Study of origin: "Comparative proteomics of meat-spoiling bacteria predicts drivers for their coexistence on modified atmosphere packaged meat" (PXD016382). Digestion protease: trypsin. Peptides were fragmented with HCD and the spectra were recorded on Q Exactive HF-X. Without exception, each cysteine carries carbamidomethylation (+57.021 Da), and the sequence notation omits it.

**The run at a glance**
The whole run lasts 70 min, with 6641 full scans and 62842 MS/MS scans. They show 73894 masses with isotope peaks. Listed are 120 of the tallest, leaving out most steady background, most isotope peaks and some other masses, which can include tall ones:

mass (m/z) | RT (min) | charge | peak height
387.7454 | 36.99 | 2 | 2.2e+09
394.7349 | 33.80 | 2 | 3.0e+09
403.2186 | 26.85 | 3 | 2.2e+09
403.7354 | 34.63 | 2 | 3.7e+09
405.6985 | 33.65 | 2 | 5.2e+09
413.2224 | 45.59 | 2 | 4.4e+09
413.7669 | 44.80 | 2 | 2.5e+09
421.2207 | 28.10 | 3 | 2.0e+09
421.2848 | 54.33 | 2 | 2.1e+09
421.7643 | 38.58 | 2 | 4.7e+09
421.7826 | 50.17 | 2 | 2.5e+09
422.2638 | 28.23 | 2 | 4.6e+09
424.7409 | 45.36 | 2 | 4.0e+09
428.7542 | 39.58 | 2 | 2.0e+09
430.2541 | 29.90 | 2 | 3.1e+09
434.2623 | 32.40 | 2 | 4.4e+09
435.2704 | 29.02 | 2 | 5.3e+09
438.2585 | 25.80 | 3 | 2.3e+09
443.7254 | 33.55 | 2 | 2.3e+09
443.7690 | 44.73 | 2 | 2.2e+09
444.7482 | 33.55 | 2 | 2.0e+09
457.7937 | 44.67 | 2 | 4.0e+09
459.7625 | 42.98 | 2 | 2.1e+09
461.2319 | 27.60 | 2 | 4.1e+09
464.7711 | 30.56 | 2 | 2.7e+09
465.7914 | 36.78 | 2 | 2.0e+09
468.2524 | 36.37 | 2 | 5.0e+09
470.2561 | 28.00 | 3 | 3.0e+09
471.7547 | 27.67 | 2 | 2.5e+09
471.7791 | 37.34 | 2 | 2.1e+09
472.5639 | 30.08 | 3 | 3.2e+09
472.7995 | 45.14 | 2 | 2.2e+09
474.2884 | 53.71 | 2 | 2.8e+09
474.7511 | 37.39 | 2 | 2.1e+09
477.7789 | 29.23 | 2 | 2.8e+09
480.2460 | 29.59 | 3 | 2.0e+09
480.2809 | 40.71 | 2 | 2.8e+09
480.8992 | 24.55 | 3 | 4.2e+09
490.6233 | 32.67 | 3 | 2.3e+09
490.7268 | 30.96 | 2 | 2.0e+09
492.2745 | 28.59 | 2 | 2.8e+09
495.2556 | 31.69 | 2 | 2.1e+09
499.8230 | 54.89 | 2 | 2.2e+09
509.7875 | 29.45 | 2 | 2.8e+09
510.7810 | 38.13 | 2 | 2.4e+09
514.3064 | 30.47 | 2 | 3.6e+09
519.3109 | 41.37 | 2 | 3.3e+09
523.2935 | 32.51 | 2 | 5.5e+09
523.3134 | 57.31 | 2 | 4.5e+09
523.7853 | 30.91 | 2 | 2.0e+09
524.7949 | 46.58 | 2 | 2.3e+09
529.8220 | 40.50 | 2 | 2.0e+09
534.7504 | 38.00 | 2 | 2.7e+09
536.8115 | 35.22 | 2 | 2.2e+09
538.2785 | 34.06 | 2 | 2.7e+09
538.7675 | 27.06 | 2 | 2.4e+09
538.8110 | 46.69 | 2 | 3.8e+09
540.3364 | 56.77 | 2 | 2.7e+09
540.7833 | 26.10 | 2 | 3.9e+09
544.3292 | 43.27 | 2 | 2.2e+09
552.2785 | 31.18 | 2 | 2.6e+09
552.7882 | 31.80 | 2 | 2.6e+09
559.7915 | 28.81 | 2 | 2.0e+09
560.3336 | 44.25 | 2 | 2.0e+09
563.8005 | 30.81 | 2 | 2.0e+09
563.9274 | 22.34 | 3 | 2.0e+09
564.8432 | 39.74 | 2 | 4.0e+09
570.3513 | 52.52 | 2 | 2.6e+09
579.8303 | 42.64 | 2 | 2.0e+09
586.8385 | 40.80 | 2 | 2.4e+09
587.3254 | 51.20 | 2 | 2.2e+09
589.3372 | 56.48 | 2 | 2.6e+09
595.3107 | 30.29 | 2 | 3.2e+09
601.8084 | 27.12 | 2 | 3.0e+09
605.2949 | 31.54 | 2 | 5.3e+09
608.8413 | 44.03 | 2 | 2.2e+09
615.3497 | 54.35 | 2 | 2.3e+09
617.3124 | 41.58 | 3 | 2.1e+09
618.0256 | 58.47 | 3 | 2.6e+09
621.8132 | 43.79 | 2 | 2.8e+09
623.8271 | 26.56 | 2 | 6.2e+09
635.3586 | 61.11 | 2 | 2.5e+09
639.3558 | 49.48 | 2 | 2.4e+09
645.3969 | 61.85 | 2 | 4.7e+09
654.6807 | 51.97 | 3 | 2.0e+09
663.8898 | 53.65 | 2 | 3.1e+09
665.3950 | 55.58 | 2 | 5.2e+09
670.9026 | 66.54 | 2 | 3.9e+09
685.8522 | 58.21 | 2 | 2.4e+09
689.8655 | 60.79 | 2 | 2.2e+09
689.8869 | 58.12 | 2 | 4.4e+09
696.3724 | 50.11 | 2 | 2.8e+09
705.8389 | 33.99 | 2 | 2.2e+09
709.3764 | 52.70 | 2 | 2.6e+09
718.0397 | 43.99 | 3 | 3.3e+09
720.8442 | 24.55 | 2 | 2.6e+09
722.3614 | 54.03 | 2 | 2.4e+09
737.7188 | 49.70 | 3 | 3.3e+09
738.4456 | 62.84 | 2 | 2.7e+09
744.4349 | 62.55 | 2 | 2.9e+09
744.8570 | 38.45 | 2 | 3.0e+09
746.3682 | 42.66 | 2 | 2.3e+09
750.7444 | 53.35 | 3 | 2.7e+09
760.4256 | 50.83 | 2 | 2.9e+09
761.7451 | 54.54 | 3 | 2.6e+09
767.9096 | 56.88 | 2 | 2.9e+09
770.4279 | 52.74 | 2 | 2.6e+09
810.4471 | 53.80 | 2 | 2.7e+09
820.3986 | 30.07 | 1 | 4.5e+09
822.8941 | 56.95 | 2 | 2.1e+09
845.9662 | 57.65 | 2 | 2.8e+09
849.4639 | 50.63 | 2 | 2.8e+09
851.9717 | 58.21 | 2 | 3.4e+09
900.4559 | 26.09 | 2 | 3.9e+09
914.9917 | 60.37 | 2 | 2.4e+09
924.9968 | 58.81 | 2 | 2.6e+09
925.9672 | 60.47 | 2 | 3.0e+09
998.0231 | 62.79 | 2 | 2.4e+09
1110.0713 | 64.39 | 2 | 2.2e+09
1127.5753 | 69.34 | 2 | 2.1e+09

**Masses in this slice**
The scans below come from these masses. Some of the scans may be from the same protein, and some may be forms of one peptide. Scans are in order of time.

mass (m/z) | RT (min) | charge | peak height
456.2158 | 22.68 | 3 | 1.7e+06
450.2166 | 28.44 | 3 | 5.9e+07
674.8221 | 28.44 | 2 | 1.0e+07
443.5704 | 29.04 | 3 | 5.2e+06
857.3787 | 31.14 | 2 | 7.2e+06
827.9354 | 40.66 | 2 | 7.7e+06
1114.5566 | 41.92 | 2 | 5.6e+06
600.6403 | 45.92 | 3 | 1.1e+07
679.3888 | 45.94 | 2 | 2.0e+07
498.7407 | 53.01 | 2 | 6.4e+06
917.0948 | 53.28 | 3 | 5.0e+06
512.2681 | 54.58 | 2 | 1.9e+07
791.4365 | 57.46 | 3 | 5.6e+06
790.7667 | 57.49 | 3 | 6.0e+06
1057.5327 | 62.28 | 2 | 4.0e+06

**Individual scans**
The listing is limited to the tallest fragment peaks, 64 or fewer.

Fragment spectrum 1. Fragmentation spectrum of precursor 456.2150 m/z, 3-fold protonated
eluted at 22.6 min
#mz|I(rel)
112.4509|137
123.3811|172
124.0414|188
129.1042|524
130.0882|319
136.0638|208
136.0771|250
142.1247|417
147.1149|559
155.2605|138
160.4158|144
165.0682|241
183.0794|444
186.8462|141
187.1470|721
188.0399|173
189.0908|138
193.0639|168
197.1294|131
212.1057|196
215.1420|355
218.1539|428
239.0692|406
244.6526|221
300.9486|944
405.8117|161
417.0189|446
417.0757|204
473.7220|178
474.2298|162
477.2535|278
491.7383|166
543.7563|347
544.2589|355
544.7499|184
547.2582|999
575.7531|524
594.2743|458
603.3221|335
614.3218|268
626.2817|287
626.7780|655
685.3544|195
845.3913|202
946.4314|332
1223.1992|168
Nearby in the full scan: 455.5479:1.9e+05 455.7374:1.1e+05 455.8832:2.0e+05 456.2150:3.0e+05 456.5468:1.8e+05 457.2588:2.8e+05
Ion assignments: 147.1149 y1, 218.1539 y2, 477.2535 y4, 614.3218 y5, 685.3544 y6, 845.3913 y7, 946.4314 y8, 473.7220 y8++, 575.7531 y10++, 626.2817 y11++, 215.1420 b2, 129.1042 y1-H2O, 130.0882 y1-NH3, 543.7563 y10-CH4SO++, 594.2743 y11-CH4SO++, 197.1294 b2-H2O, 187.1470 a2, 544.2589 y10-CH4SO++ M+1, 626.7780 y11++ M+1
Shortlist: {"ITGM[Oxidation]TCAHCVAK picked at isotope +2": 0.99}
Source protein: Copper chaperone CopZ (copZ, A0AAW9JUF5)

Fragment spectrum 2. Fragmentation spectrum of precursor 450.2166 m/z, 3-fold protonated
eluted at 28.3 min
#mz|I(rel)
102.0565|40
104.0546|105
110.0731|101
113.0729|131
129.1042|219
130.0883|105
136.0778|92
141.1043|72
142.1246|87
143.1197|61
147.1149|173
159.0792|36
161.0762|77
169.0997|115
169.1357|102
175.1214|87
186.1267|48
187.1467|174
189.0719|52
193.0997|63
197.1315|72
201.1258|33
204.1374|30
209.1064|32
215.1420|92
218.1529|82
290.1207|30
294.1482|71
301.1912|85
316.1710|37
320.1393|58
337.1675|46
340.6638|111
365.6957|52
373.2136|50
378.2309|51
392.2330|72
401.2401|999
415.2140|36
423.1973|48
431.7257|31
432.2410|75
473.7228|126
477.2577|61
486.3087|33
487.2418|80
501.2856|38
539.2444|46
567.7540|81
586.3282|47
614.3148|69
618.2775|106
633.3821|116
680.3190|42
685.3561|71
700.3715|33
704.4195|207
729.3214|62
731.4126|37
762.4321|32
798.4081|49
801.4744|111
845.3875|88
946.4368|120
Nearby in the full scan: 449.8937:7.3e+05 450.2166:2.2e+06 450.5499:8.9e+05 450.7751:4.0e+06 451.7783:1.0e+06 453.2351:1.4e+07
Ion assignments: 147.1149 y1, 218.1529 y2, 477.2577 y4, 614.3148 y5, 685.3561 y6, 845.3875 y7, 423.1973 y7++, 946.4368 y8, 473.7228 y8++, 539.2444 y9++, 567.7540 y10++, 618.2775 y11++, 215.1420 b2, 129.1042 y1-H2O, 130.0883 y1-NH3, 201.1258 y2-NH3, 197.1315 b2-H2O, 187.1467 a2, 290.1207 TGM internal, 104.0546 Imm-M, 110.0731 Imm-H
Shortlist: {"ITGMTCAHCVAK": 0.99}
Source protein: Copper chaperone CopZ (copZ, A0AAW9JUF5)

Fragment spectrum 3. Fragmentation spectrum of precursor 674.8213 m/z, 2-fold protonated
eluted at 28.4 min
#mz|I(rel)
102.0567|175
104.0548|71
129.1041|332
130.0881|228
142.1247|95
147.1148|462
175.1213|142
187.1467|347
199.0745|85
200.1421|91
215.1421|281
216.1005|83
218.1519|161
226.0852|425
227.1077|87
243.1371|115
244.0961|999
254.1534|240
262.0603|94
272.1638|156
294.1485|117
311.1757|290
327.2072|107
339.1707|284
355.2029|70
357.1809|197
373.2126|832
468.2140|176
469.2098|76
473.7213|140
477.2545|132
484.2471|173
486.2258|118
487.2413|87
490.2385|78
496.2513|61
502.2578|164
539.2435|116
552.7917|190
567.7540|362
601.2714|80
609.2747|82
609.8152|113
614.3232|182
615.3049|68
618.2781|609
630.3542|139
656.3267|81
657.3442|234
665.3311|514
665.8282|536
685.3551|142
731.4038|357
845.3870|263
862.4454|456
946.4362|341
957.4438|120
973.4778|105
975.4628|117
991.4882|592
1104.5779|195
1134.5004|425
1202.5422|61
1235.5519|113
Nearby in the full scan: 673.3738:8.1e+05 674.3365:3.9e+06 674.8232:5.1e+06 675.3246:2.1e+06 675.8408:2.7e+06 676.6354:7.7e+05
Same neutral mass as scan 2, in a different charge state and at about the same time. The peaks in common include scan 2's y4, y6, y7, y8, y8++, y9++, y10++ and y11++.
Ion assignments: 147.1148 y1, 218.1519 y2, 477.2545 y4, 685.3551 y6, 845.3870 y7, 946.4362 y8, 473.7213 y8++, 539.2435 y9++, 1134.5004 y10, 567.7540 y10++, 1235.5519 y11, 618.2781 y11++, 215.1421 b2, 272.1638 b3, 129.1041 y1-H2O, 130.0881 y1-NH3, 200.1421 y2-H2O, 609.2747 y11-H2O++, 254.1534 b3-H2O, 187.1467 a2, 104.0548 Imm-M
Shortlist: {"ITGMTCAHCVAK": 0.99}
Source protein: Copper chaperone CopZ (copZ, A0AAW9JUF5)
Another precursor seems to contribute: ENIEMTKEPEK, 2+, precursor 674.34. Ions: 244.0961 b2, 357.1809 b3, 373.2126 y3, 486.2258 b4, 502.2578 y4, 630.3542 y5, 731.4038 y6, 862.4454 y7, 975.4628 b8, 991.4882 y8, 1104.5779 y9

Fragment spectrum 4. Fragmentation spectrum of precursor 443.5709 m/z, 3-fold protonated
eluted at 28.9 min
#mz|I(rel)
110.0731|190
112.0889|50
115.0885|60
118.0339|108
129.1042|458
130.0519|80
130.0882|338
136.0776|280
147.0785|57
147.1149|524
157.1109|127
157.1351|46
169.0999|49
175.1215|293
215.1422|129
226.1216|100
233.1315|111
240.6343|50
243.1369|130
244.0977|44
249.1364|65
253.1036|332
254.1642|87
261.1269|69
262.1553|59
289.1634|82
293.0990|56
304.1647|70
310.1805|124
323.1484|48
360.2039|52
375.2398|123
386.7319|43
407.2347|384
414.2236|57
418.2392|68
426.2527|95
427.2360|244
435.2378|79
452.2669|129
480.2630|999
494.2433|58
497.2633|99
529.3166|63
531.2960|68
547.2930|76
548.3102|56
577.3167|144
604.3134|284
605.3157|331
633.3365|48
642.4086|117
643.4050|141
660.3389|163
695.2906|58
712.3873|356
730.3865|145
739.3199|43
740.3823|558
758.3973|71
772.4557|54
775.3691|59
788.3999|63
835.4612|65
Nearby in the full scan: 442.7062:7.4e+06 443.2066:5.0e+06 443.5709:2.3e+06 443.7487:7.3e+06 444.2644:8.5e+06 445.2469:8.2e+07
Ion assignments: 175.1215 y1, 360.2039 y3, 497.2633 y4, 249.1364 y4++, 835.4612 y8, 418.2392 y8++, 494.2433 b4, 157.1109 y1-H2O, 110.0731 Imm-H, 112.0889 Imm-R-NH3
Shortlist: {"HDQLPGALHNAR": 0.30, "other": 0.70}
Source protein: Glycoside hydrolase family 65 protein (RAK27_08015, A0AAW9JY94), if the peptide is right

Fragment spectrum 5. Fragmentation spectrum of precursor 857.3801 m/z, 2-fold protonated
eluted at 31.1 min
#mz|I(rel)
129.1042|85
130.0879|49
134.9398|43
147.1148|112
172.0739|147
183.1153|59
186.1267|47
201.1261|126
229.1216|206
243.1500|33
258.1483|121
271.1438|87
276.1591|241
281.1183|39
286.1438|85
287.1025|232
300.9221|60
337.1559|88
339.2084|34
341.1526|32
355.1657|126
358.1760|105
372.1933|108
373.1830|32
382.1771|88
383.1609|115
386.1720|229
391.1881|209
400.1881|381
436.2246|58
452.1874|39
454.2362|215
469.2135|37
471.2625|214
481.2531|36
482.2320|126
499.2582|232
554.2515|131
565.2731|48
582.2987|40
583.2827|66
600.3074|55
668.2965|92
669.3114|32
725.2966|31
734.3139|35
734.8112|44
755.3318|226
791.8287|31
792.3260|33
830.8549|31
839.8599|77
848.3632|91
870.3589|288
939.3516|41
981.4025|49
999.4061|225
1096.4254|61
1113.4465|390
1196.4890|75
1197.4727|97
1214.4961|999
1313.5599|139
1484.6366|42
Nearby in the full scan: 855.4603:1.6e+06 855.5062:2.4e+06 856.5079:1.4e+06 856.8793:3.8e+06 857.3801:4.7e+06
Ion assignments: 147.1148 y1, 276.1591 y2, 391.1881 y3, 554.2515 y4, 668.2965 y5, 755.3318 y6, 870.3589 y7, 999.4061 y8, 1113.4465 y9, 1214.4961 y10, 1313.5599 y11, 1484.6366 y13, 229.1216 b2, 286.1438 b3, 400.1881 b4, 499.2582 b5, 600.3074 b6, 129.1042 y1-H2O, 130.0879 y1-NH3, 1096.4254 y9-NH3, 1196.4890 y10-H2O, 1197.4727 y10-NH3, 734.3139 y13-NH3++, 791.8287 y14-NH3++, 382.1771 b4-H2O, 383.1609 b4-NH3, 482.2320 b5-NH3, 582.2987 b6-H2O, 583.2827 b6-NH3, 201.1261 a2, 258.1483 a3, 372.1933 a4, 471.2625 a5, 848.3632 precursor-NH3++, 172.0739 GN internal, 271.1438 GNV internal, 287.1025 DGN internal, 386.1720 DGNV internal, 734.8112 y13-NH3++ M+1, 792.3260 y14-NH3++ M+1
Shortlist: {"LDGNVTNEDSNYDEK picked at isotope +1": 0.99}
Source protein: Glycoside hydrolase family 65 protein (RAK27_08015, A0AAW9JY94)

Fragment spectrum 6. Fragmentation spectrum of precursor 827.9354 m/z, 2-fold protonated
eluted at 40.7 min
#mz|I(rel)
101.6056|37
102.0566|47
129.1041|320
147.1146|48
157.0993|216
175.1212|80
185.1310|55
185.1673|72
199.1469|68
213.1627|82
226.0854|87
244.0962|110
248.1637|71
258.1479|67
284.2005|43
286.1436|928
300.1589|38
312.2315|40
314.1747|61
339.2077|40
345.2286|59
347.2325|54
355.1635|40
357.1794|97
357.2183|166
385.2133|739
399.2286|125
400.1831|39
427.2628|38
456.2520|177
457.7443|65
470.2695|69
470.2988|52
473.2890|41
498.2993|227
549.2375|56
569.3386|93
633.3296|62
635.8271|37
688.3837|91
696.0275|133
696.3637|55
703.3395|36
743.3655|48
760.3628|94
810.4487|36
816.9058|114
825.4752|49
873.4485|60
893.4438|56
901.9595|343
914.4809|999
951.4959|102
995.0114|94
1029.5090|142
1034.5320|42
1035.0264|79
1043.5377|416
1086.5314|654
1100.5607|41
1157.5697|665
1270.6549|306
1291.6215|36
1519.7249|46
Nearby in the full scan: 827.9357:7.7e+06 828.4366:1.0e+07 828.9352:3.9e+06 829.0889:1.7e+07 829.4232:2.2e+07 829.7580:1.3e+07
Ion assignments: 175.1212 y1, 345.2286 y3, 473.2890 y4, 688.3837 y6, 914.4809 y8, 457.7443 y8++, 1029.5090 y9, 1086.5314 y10, 1157.5697 y11, 1270.6549 y12, 635.8271 y12++, 286.1436 b3, 385.2133 b4, 498.2993 b5, 569.3386 b6, 258.1479 a3, 357.2183 a4, 185.1310 IA internal, 185.1673 VI-CO internal, 199.1469 VV internal, 213.1627 VI internal, 244.0962 AGD internal, 284.2005 VIA internal, 312.2315 VVI internal, 314.1747 DVV internal, 357.1794 IAGD internal, 427.2628 DVVI internal, 102.0566 Imm-E
Shortlist: {"ADVVIAGDPESQQGIR": 0.99}
Source protein: Glycoside hydrolase family 65 protein (RAK27_08015, A0AAW9JY94)

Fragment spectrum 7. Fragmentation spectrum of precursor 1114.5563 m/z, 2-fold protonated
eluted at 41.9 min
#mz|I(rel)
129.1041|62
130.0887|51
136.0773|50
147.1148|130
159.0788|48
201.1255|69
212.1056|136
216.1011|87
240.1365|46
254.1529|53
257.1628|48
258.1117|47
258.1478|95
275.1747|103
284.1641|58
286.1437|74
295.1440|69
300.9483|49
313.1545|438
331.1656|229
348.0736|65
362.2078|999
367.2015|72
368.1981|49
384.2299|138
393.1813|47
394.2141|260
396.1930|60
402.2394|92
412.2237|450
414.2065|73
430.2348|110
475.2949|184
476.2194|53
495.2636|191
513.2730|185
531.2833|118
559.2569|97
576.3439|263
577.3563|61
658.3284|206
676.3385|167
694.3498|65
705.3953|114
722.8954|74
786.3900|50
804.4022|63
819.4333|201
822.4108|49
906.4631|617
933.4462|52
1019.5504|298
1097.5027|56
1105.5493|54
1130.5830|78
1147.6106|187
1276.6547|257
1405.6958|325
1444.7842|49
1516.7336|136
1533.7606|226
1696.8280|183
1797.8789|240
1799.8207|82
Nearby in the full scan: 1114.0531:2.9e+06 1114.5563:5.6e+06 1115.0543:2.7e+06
Ion assignments: 147.1148 y1, 275.1747 y2, 362.2078 y3, 475.2949 y4, 576.3439 y5, 819.4333 y7, 906.4631 y8, 1019.5504 y9, 1147.6106 y10, 1276.6547 y11, 1405.6958 y12, 1533.7606 y13, 1696.8280 y14, 1797.8789 y15, 159.0788 b2, 331.1656 b4, 430.2348 b5, 531.2833 b6, 694.3498 b7, 822.4108 b8, 129.1041 y1-H2O, 130.0887 y1-NH3, 257.1628 y2-H2O, 258.1478 y2-NH3, 1130.5830 y10-NH3, 1516.7336 y13-NH3, 212.1056 b3-H2O, 313.1545 b4-H2O, 412.2237 b5-H2O, 513.2730 b6-H2O, 676.3385 b7-H2O, 804.4022 b8-H2O, 933.4462 b9-H2O, 402.2394 a5, 1105.5493 precursor-NH3++, 201.1255 TV internal, 216.1011 SQ internal, 258.1117 QE internal, 393.1813 TYQ internal, 136.0773 Imm-Y
Shortlist: {"GTATVTYQEEQLSNETISQK picked at isotope +1": 0.99}
Source protein: Copper chaperone CopZ (copZ, A0AAW9JUF5)

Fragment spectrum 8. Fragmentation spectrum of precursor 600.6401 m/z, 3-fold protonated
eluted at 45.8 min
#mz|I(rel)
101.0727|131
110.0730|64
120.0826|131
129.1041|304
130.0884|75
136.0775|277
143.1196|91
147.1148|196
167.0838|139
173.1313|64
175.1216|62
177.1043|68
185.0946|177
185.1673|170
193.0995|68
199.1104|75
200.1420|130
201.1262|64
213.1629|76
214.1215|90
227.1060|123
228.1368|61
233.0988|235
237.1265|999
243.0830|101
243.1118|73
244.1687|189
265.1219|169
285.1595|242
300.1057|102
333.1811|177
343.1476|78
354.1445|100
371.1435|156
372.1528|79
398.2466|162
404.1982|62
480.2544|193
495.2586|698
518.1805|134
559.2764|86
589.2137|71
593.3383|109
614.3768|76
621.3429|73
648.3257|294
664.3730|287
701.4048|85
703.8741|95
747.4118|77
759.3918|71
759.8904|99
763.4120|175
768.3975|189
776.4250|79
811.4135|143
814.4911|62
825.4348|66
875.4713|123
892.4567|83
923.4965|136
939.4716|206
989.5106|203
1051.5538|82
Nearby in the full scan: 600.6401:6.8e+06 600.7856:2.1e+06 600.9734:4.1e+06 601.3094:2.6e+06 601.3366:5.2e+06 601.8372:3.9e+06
Ion assignments: 147.1148 y1, 244.1687 y2, 404.1982 y3, 648.3257 y5, 776.4250 y6, 923.4965 y7, 1051.5538 y8, 703.8741 y11++, 768.3975 y12++, 265.1219 b2, 129.1041 y1-H2O, 130.0884 y1-NH3, 759.3918 y6-NH3, 759.8904 y12-NH3++, 237.1265 a2, 101.0727 Imm-Q, 120.0826 Imm-F, 136.0775 Imm-Y
Shortlist: {"TYENQLQFKPFCPK": 0.99}
Source protein: Glycoside hydrolase family 65 protein (RAK27_08015, A0AAW9JY94)
Another precursor seems to contribute: EMGAM[Oxidation]ALFGEK, 2+, precursor 600.28. Ions: 333.1811 y3, 480.2544 y4, 593.3383 y5, 664.3730 y6, 811.4135 y7, 939.4716 y9

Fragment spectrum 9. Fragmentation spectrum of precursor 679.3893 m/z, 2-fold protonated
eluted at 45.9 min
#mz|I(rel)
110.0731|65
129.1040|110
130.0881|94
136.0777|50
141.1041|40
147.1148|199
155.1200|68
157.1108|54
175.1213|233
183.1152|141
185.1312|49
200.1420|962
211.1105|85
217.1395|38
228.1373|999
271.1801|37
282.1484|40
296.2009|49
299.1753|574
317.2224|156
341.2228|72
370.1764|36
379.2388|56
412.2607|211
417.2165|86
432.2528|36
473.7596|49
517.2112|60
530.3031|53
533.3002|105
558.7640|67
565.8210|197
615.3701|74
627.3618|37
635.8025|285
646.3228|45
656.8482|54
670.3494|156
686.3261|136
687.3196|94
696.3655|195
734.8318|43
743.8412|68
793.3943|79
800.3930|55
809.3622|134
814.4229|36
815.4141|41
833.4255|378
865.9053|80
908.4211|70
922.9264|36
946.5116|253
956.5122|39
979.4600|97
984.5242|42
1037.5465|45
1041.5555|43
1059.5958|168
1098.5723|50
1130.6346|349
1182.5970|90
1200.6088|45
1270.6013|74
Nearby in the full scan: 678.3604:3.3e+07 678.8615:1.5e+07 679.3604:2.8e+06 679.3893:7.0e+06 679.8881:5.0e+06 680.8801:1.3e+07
Ion assignments: no ion series assigned
Shortlist: no confident match

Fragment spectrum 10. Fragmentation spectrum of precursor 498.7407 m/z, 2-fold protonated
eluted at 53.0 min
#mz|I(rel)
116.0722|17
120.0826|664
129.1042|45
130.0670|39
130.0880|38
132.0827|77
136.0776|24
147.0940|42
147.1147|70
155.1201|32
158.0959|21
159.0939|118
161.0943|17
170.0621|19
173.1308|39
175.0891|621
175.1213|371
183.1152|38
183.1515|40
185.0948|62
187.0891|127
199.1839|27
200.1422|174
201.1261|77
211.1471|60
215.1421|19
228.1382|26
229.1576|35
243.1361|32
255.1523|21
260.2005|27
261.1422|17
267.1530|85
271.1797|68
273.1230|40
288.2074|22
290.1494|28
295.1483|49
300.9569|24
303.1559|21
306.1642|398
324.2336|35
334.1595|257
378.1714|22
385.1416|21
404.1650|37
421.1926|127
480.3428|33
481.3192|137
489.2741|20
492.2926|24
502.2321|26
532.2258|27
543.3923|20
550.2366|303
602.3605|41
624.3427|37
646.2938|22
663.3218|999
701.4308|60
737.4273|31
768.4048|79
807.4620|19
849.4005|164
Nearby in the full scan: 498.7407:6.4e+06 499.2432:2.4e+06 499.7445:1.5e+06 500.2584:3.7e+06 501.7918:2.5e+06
Ion assignments: 175.1213 y1, 290.1494 y2, 421.1926 y3, 550.2366 y4, 663.3218 y5, 849.4005 y6, 334.1595 b2, 158.0959 y1-NH3, 273.1230 y2-NH3, 404.1650 y3-NH3, 532.2258 y4-H2O, 646.2938 y5-NH3, 306.1642 a2, 215.1421 LE-CO internal, 243.1361 LE internal, 120.0826 Imm-F, 159.0939 Imm-W
Shortlist: {"FWLEMDR": 0.99}
Source protein: Glycoside hydrolase family 65 protein (RAK27_08015, A0AAW9JY94)

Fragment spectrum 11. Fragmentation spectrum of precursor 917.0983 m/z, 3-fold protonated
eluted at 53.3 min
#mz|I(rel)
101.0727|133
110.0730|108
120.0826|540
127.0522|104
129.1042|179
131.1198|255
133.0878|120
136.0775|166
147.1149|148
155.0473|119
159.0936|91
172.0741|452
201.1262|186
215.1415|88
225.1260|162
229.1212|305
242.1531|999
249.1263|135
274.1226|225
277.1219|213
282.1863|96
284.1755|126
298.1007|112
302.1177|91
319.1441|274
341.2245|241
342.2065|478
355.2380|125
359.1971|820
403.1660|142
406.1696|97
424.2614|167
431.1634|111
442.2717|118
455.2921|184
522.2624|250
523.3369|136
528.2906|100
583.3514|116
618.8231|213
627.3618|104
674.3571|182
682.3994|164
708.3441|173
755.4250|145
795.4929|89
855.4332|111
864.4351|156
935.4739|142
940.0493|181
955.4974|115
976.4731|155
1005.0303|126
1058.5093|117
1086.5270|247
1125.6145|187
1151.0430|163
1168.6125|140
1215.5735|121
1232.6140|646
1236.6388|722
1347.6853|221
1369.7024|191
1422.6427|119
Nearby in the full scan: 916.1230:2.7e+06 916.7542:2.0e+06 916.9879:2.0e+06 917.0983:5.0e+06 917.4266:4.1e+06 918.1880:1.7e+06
Ion assignments: 147.1149 y1, 359.1971 y3, 522.2624 y4, 708.3441 y5, 864.4351 y7, 935.4739 y8, 1369.7024 y12, 976.4731 y18++, 1086.5270 y20++, 1151.0430 y21++, 1215.5735 y22++, 172.0741 b2, 319.1441 b3, 129.1042 y1-H2O, 155.0473 b2-NH3, 302.1177 b3-NH3, 431.1634 b4-NH3, 242.1531 LAG internal, 341.2245 LAGV internal, 110.0730 Imm-H, 120.0826 Imm-F, 136.0775 Imm-Y, 159.0936 Imm-W
Shortlist: {"GNFEEGYSGDSHVGTYLAGVWYPDK picked at isotope +1": 0.99}
Source protein: Glycoside hydrolase family 65 protein (RAK27_08015, A0AAW9JY94)

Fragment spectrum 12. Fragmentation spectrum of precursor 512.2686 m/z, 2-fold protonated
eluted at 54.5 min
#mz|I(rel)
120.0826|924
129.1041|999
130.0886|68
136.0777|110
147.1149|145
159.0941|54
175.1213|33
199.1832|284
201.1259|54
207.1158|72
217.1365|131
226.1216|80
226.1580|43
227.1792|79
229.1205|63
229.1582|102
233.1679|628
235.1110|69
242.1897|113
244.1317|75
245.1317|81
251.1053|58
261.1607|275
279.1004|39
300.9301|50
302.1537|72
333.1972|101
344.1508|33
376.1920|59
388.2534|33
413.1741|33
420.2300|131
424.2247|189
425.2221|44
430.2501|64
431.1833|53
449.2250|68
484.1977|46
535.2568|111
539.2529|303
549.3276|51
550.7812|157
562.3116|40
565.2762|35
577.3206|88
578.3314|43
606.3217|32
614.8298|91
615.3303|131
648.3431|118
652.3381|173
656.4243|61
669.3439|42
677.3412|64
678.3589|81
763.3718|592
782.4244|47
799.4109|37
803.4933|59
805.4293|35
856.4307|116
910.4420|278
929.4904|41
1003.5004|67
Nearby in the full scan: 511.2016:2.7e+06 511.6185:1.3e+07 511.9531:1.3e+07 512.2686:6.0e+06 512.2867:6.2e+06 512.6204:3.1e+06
Ion assignments: 147.1149 y1, 333.1972 y2, 420.2300 y3, 535.2568 y4, 648.3431 y5, 763.3718 y6, 910.4420 y7, 261.1607 b2, 376.1920 b3, 129.1041 y1-H2O, 130.0886 y1-NH3, 233.1679 a2, 201.1259 DI-CO internal, 229.1205 DI internal, 344.1508 DID internal, 431.1833 DIDS internal, 120.0826 Imm-F, 159.0941 Imm-W
Shortlist: {"LFDIDSWK": 0.99}
Source protein: Glycoside hydrolase family 65 protein (RAK27_08015, A0AAW9JY94)

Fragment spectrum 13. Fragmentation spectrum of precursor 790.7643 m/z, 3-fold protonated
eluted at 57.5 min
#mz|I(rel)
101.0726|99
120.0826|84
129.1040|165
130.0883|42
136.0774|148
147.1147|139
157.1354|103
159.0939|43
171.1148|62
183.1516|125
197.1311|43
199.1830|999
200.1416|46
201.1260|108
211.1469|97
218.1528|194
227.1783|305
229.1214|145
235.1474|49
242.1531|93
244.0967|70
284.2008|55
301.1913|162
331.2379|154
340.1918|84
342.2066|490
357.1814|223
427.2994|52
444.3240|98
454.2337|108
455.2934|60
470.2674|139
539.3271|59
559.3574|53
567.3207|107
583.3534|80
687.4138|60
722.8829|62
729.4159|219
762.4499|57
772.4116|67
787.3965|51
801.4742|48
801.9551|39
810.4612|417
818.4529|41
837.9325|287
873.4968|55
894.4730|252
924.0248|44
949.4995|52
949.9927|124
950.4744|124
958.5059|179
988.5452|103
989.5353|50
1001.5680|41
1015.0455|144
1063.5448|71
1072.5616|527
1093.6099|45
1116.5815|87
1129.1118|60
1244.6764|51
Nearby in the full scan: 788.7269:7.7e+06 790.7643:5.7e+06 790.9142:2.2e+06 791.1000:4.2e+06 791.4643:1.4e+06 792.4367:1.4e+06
Ion assignments: 147.1147 y1, 218.1528 y2, 331.2379 y3, 444.3240 y4, 559.3574 y5, 687.4138 y6, 873.4968 y7, 1116.5815 y9, 1244.6764 y10, 722.8829 y12++, 837.9325 y14++, 894.4730 y15++, 958.5059 y16++, 1015.0455 y17++, 1072.5616 y18++, 1129.1118 y19++, 227.1783 b2, 342.2066 b3, 455.2934 b4, 583.3534 b5, 129.1040 y1-H2O, 130.0883 y1-NH3, 200.1416 y2-H2O, 201.1260 y2-NH3, 427.2994 y4-NH3, 949.4995 y16-H2O++, 949.9927 y16-NH3++, 199.1830 a2, 229.1214 ID internal, 242.1531 LQ internal, 244.0967 DQ internal, 357.1814 DLQ internal, 470.2674 IDLQ internal, 101.0726 Imm-Q, 159.0939 Imm-W
Shortlist: {"LIDLQITEAEKDQWQDIIAK": 0.99}
Source protein: Glycoside hydrolase family 65 protein (RAK27_08015, A0AAW9JY94)

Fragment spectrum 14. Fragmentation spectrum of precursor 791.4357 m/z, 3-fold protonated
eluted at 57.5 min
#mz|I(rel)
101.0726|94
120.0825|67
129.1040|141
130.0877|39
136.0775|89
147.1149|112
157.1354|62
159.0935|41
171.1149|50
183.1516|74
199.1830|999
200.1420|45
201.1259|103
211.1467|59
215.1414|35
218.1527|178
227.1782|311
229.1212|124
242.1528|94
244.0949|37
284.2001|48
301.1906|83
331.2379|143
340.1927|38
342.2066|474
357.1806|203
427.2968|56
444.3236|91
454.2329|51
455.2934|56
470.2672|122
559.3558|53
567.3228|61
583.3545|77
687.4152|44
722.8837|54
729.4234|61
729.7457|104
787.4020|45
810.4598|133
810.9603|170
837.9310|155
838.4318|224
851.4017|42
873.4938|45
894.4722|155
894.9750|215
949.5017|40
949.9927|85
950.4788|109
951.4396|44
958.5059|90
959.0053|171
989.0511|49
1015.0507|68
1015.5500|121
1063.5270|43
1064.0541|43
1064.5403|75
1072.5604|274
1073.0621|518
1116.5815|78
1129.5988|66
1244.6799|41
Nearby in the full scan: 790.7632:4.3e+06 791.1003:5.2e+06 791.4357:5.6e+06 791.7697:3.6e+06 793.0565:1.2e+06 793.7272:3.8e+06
Ion assignments: 147.1149 y1, 218.1527 y2, 331.2379 y3, 444.3236 y4, 559.3558 y5, 687.4152 y6, 873.4938 y7, 1116.5815 y9, 1244.6799 y10, 722.8837 y12++, 787.4020 y13++, 837.9310 y14++, 894.4722 y15++, 958.5059 y16++, 1015.0507 y17++, 1072.5604 y18++, 227.1782 b2, 342.2066 b3, 455.2934 b4, 583.3545 b5, 129.1040 y1-H2O, 130.0877 y1-NH3, 200.1420 y2-H2O, 201.1259 y2-NH3, 427.2968 y4-NH3, 949.5017 y16-H2O++, 949.9927 y16-NH3++, 1064.0541 y18-NH3++, 199.1830 a2, 215.1414 IT internal, 229.1212 ID internal, 242.1528 LQ internal, 244.0949 DQ internal, 357.1806 DLQ internal, 470.2672 IDLQ internal, 101.0726 Imm-Q, 159.0935 Imm-W, 838.4318 y14++ M+1, 894.9750 y15++ M+1, 959.0053 y16++ M+1, 1015.5500 y17++ M+1, 1073.0621 y18++ M+1
Shortlist: {"LIDLQITEAEKDQWQDIIAK picked at isotope +2": 0.99}
Source protein: Glycoside hydrolase family 65 protein (RAK27_08015, A0AAW9JY94)

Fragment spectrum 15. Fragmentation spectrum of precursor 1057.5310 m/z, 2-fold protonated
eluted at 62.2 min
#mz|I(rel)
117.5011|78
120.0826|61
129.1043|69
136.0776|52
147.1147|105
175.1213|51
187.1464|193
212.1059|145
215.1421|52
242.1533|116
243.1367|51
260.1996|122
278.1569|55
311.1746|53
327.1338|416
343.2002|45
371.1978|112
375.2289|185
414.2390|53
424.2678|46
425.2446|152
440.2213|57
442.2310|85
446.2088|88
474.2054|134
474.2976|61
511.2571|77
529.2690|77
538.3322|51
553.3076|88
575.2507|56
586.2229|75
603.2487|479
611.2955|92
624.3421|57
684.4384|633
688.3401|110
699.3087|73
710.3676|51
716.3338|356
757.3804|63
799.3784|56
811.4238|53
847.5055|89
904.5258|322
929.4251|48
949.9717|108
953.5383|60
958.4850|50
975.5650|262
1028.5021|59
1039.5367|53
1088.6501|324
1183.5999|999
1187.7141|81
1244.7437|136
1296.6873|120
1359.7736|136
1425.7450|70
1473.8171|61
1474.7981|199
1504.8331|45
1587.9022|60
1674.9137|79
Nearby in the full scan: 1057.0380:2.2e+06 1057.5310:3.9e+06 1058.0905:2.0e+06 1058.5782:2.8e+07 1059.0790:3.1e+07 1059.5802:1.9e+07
Ion assignments: 147.1147 y1, 278.1569 y2, 611.2955 y5, 710.3676 y6, 811.4238 y7, 958.4850 y8, 1183.5999 y10, 1296.6873 y11, 949.9717 y16++, 215.1421 b2, 688.3401 b6, 129.1043 y1-H2O, 799.3784 b7-H2O, 187.1464 a2, 327.1338 PND internal, 440.2213 IPND internal, 474.2054 PNDF internal, 603.2487 PNDFE internal, 716.3338 PNDFEI internal, 120.0826 Imm-F
Shortlist: {"TIPNDFEIPQFTVTTMMK picked at isotope +1": 0.99}
Source protein: Glycoside hydrolase family 65 protein (RAK27_08015, A0AAW9JY94)

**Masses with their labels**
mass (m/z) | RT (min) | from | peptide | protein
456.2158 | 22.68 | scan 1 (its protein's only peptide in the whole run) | ITGM[Oxidation]TCAHCVAK picked at isotope +2 | copZ (rests on one peptide)
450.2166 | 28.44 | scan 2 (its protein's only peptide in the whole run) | ITGMTCAHCVAK | copZ (rests on one peptide)
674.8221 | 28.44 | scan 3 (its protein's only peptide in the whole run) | ITGMTCAHCVAK | copZ (rests on one peptide)
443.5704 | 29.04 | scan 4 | HDQLPGALHNAR (only a guess) | Glycoside hydrolase family 65 protein (A0AAW9JY94), if the peptide is right
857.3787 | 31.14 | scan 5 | LDGNVTNEDSNYDEK picked at isotope +1 | Glycoside hydrolase family 65 protein (A0AAW9JY94)
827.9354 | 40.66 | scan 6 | ADVVIAGDPESQQGIR | Glycoside hydrolase family 65 protein (A0AAW9JY94)
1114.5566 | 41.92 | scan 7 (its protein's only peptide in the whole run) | GTATVTYQEEQLSNETISQK picked at isotope +1 | copZ (rests on one peptide)
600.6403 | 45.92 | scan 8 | TYENQLQFKPFCPK | Glycoside hydrolase family 65 protein (A0AAW9JY94)
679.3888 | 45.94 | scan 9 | unknown | -
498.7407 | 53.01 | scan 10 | FWLEMDR | Glycoside hydrolase family 65 protein (A0AAW9JY94)
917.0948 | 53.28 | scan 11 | GNFEEGYSGDSHVGTYLAGVWYPDK picked at isotope +1 | Glycoside hydrolase family 65 protein (A0AAW9JY94)
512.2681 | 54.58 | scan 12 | LFDIDSWK | Glycoside hydrolase family 65 protein (A0AAW9JY94)
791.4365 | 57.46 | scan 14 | LIDLQITEAEKDQWQDIIAK picked at isotope +2 | Glycoside hydrolase family 65 protein (A0AAW9JY94)
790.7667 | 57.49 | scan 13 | LIDLQITEAEKDQWQDIIAK | Glycoside hydrolase family 65 protein (A0AAW9JY94)
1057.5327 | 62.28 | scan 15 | TIPNDFEIPQFTVTTMMK picked at isotope +1 | Glycoside hydrolase family 65 protein (A0AAW9JY94)

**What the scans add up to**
- Scans 1, 2, 3 and 7: 2 peptides of Copper chaperone CopZ (copZ, A0AAW9JUF5). These scans cover residues 7-18 and 39-58 of its 69 residues.
- Scans 5, 6, 8, 10, 11, 12, 13, 14 and 15: 8 peptides of Glycoside hydrolase family 65 protein (RAK27_08015, A0AAW9JY94). These scans cover residues 5-12, 41-65, 171-192, 204-221, 306-321, 519-538 and 689-702 of its 756 residues. Scan 4 may belong here too.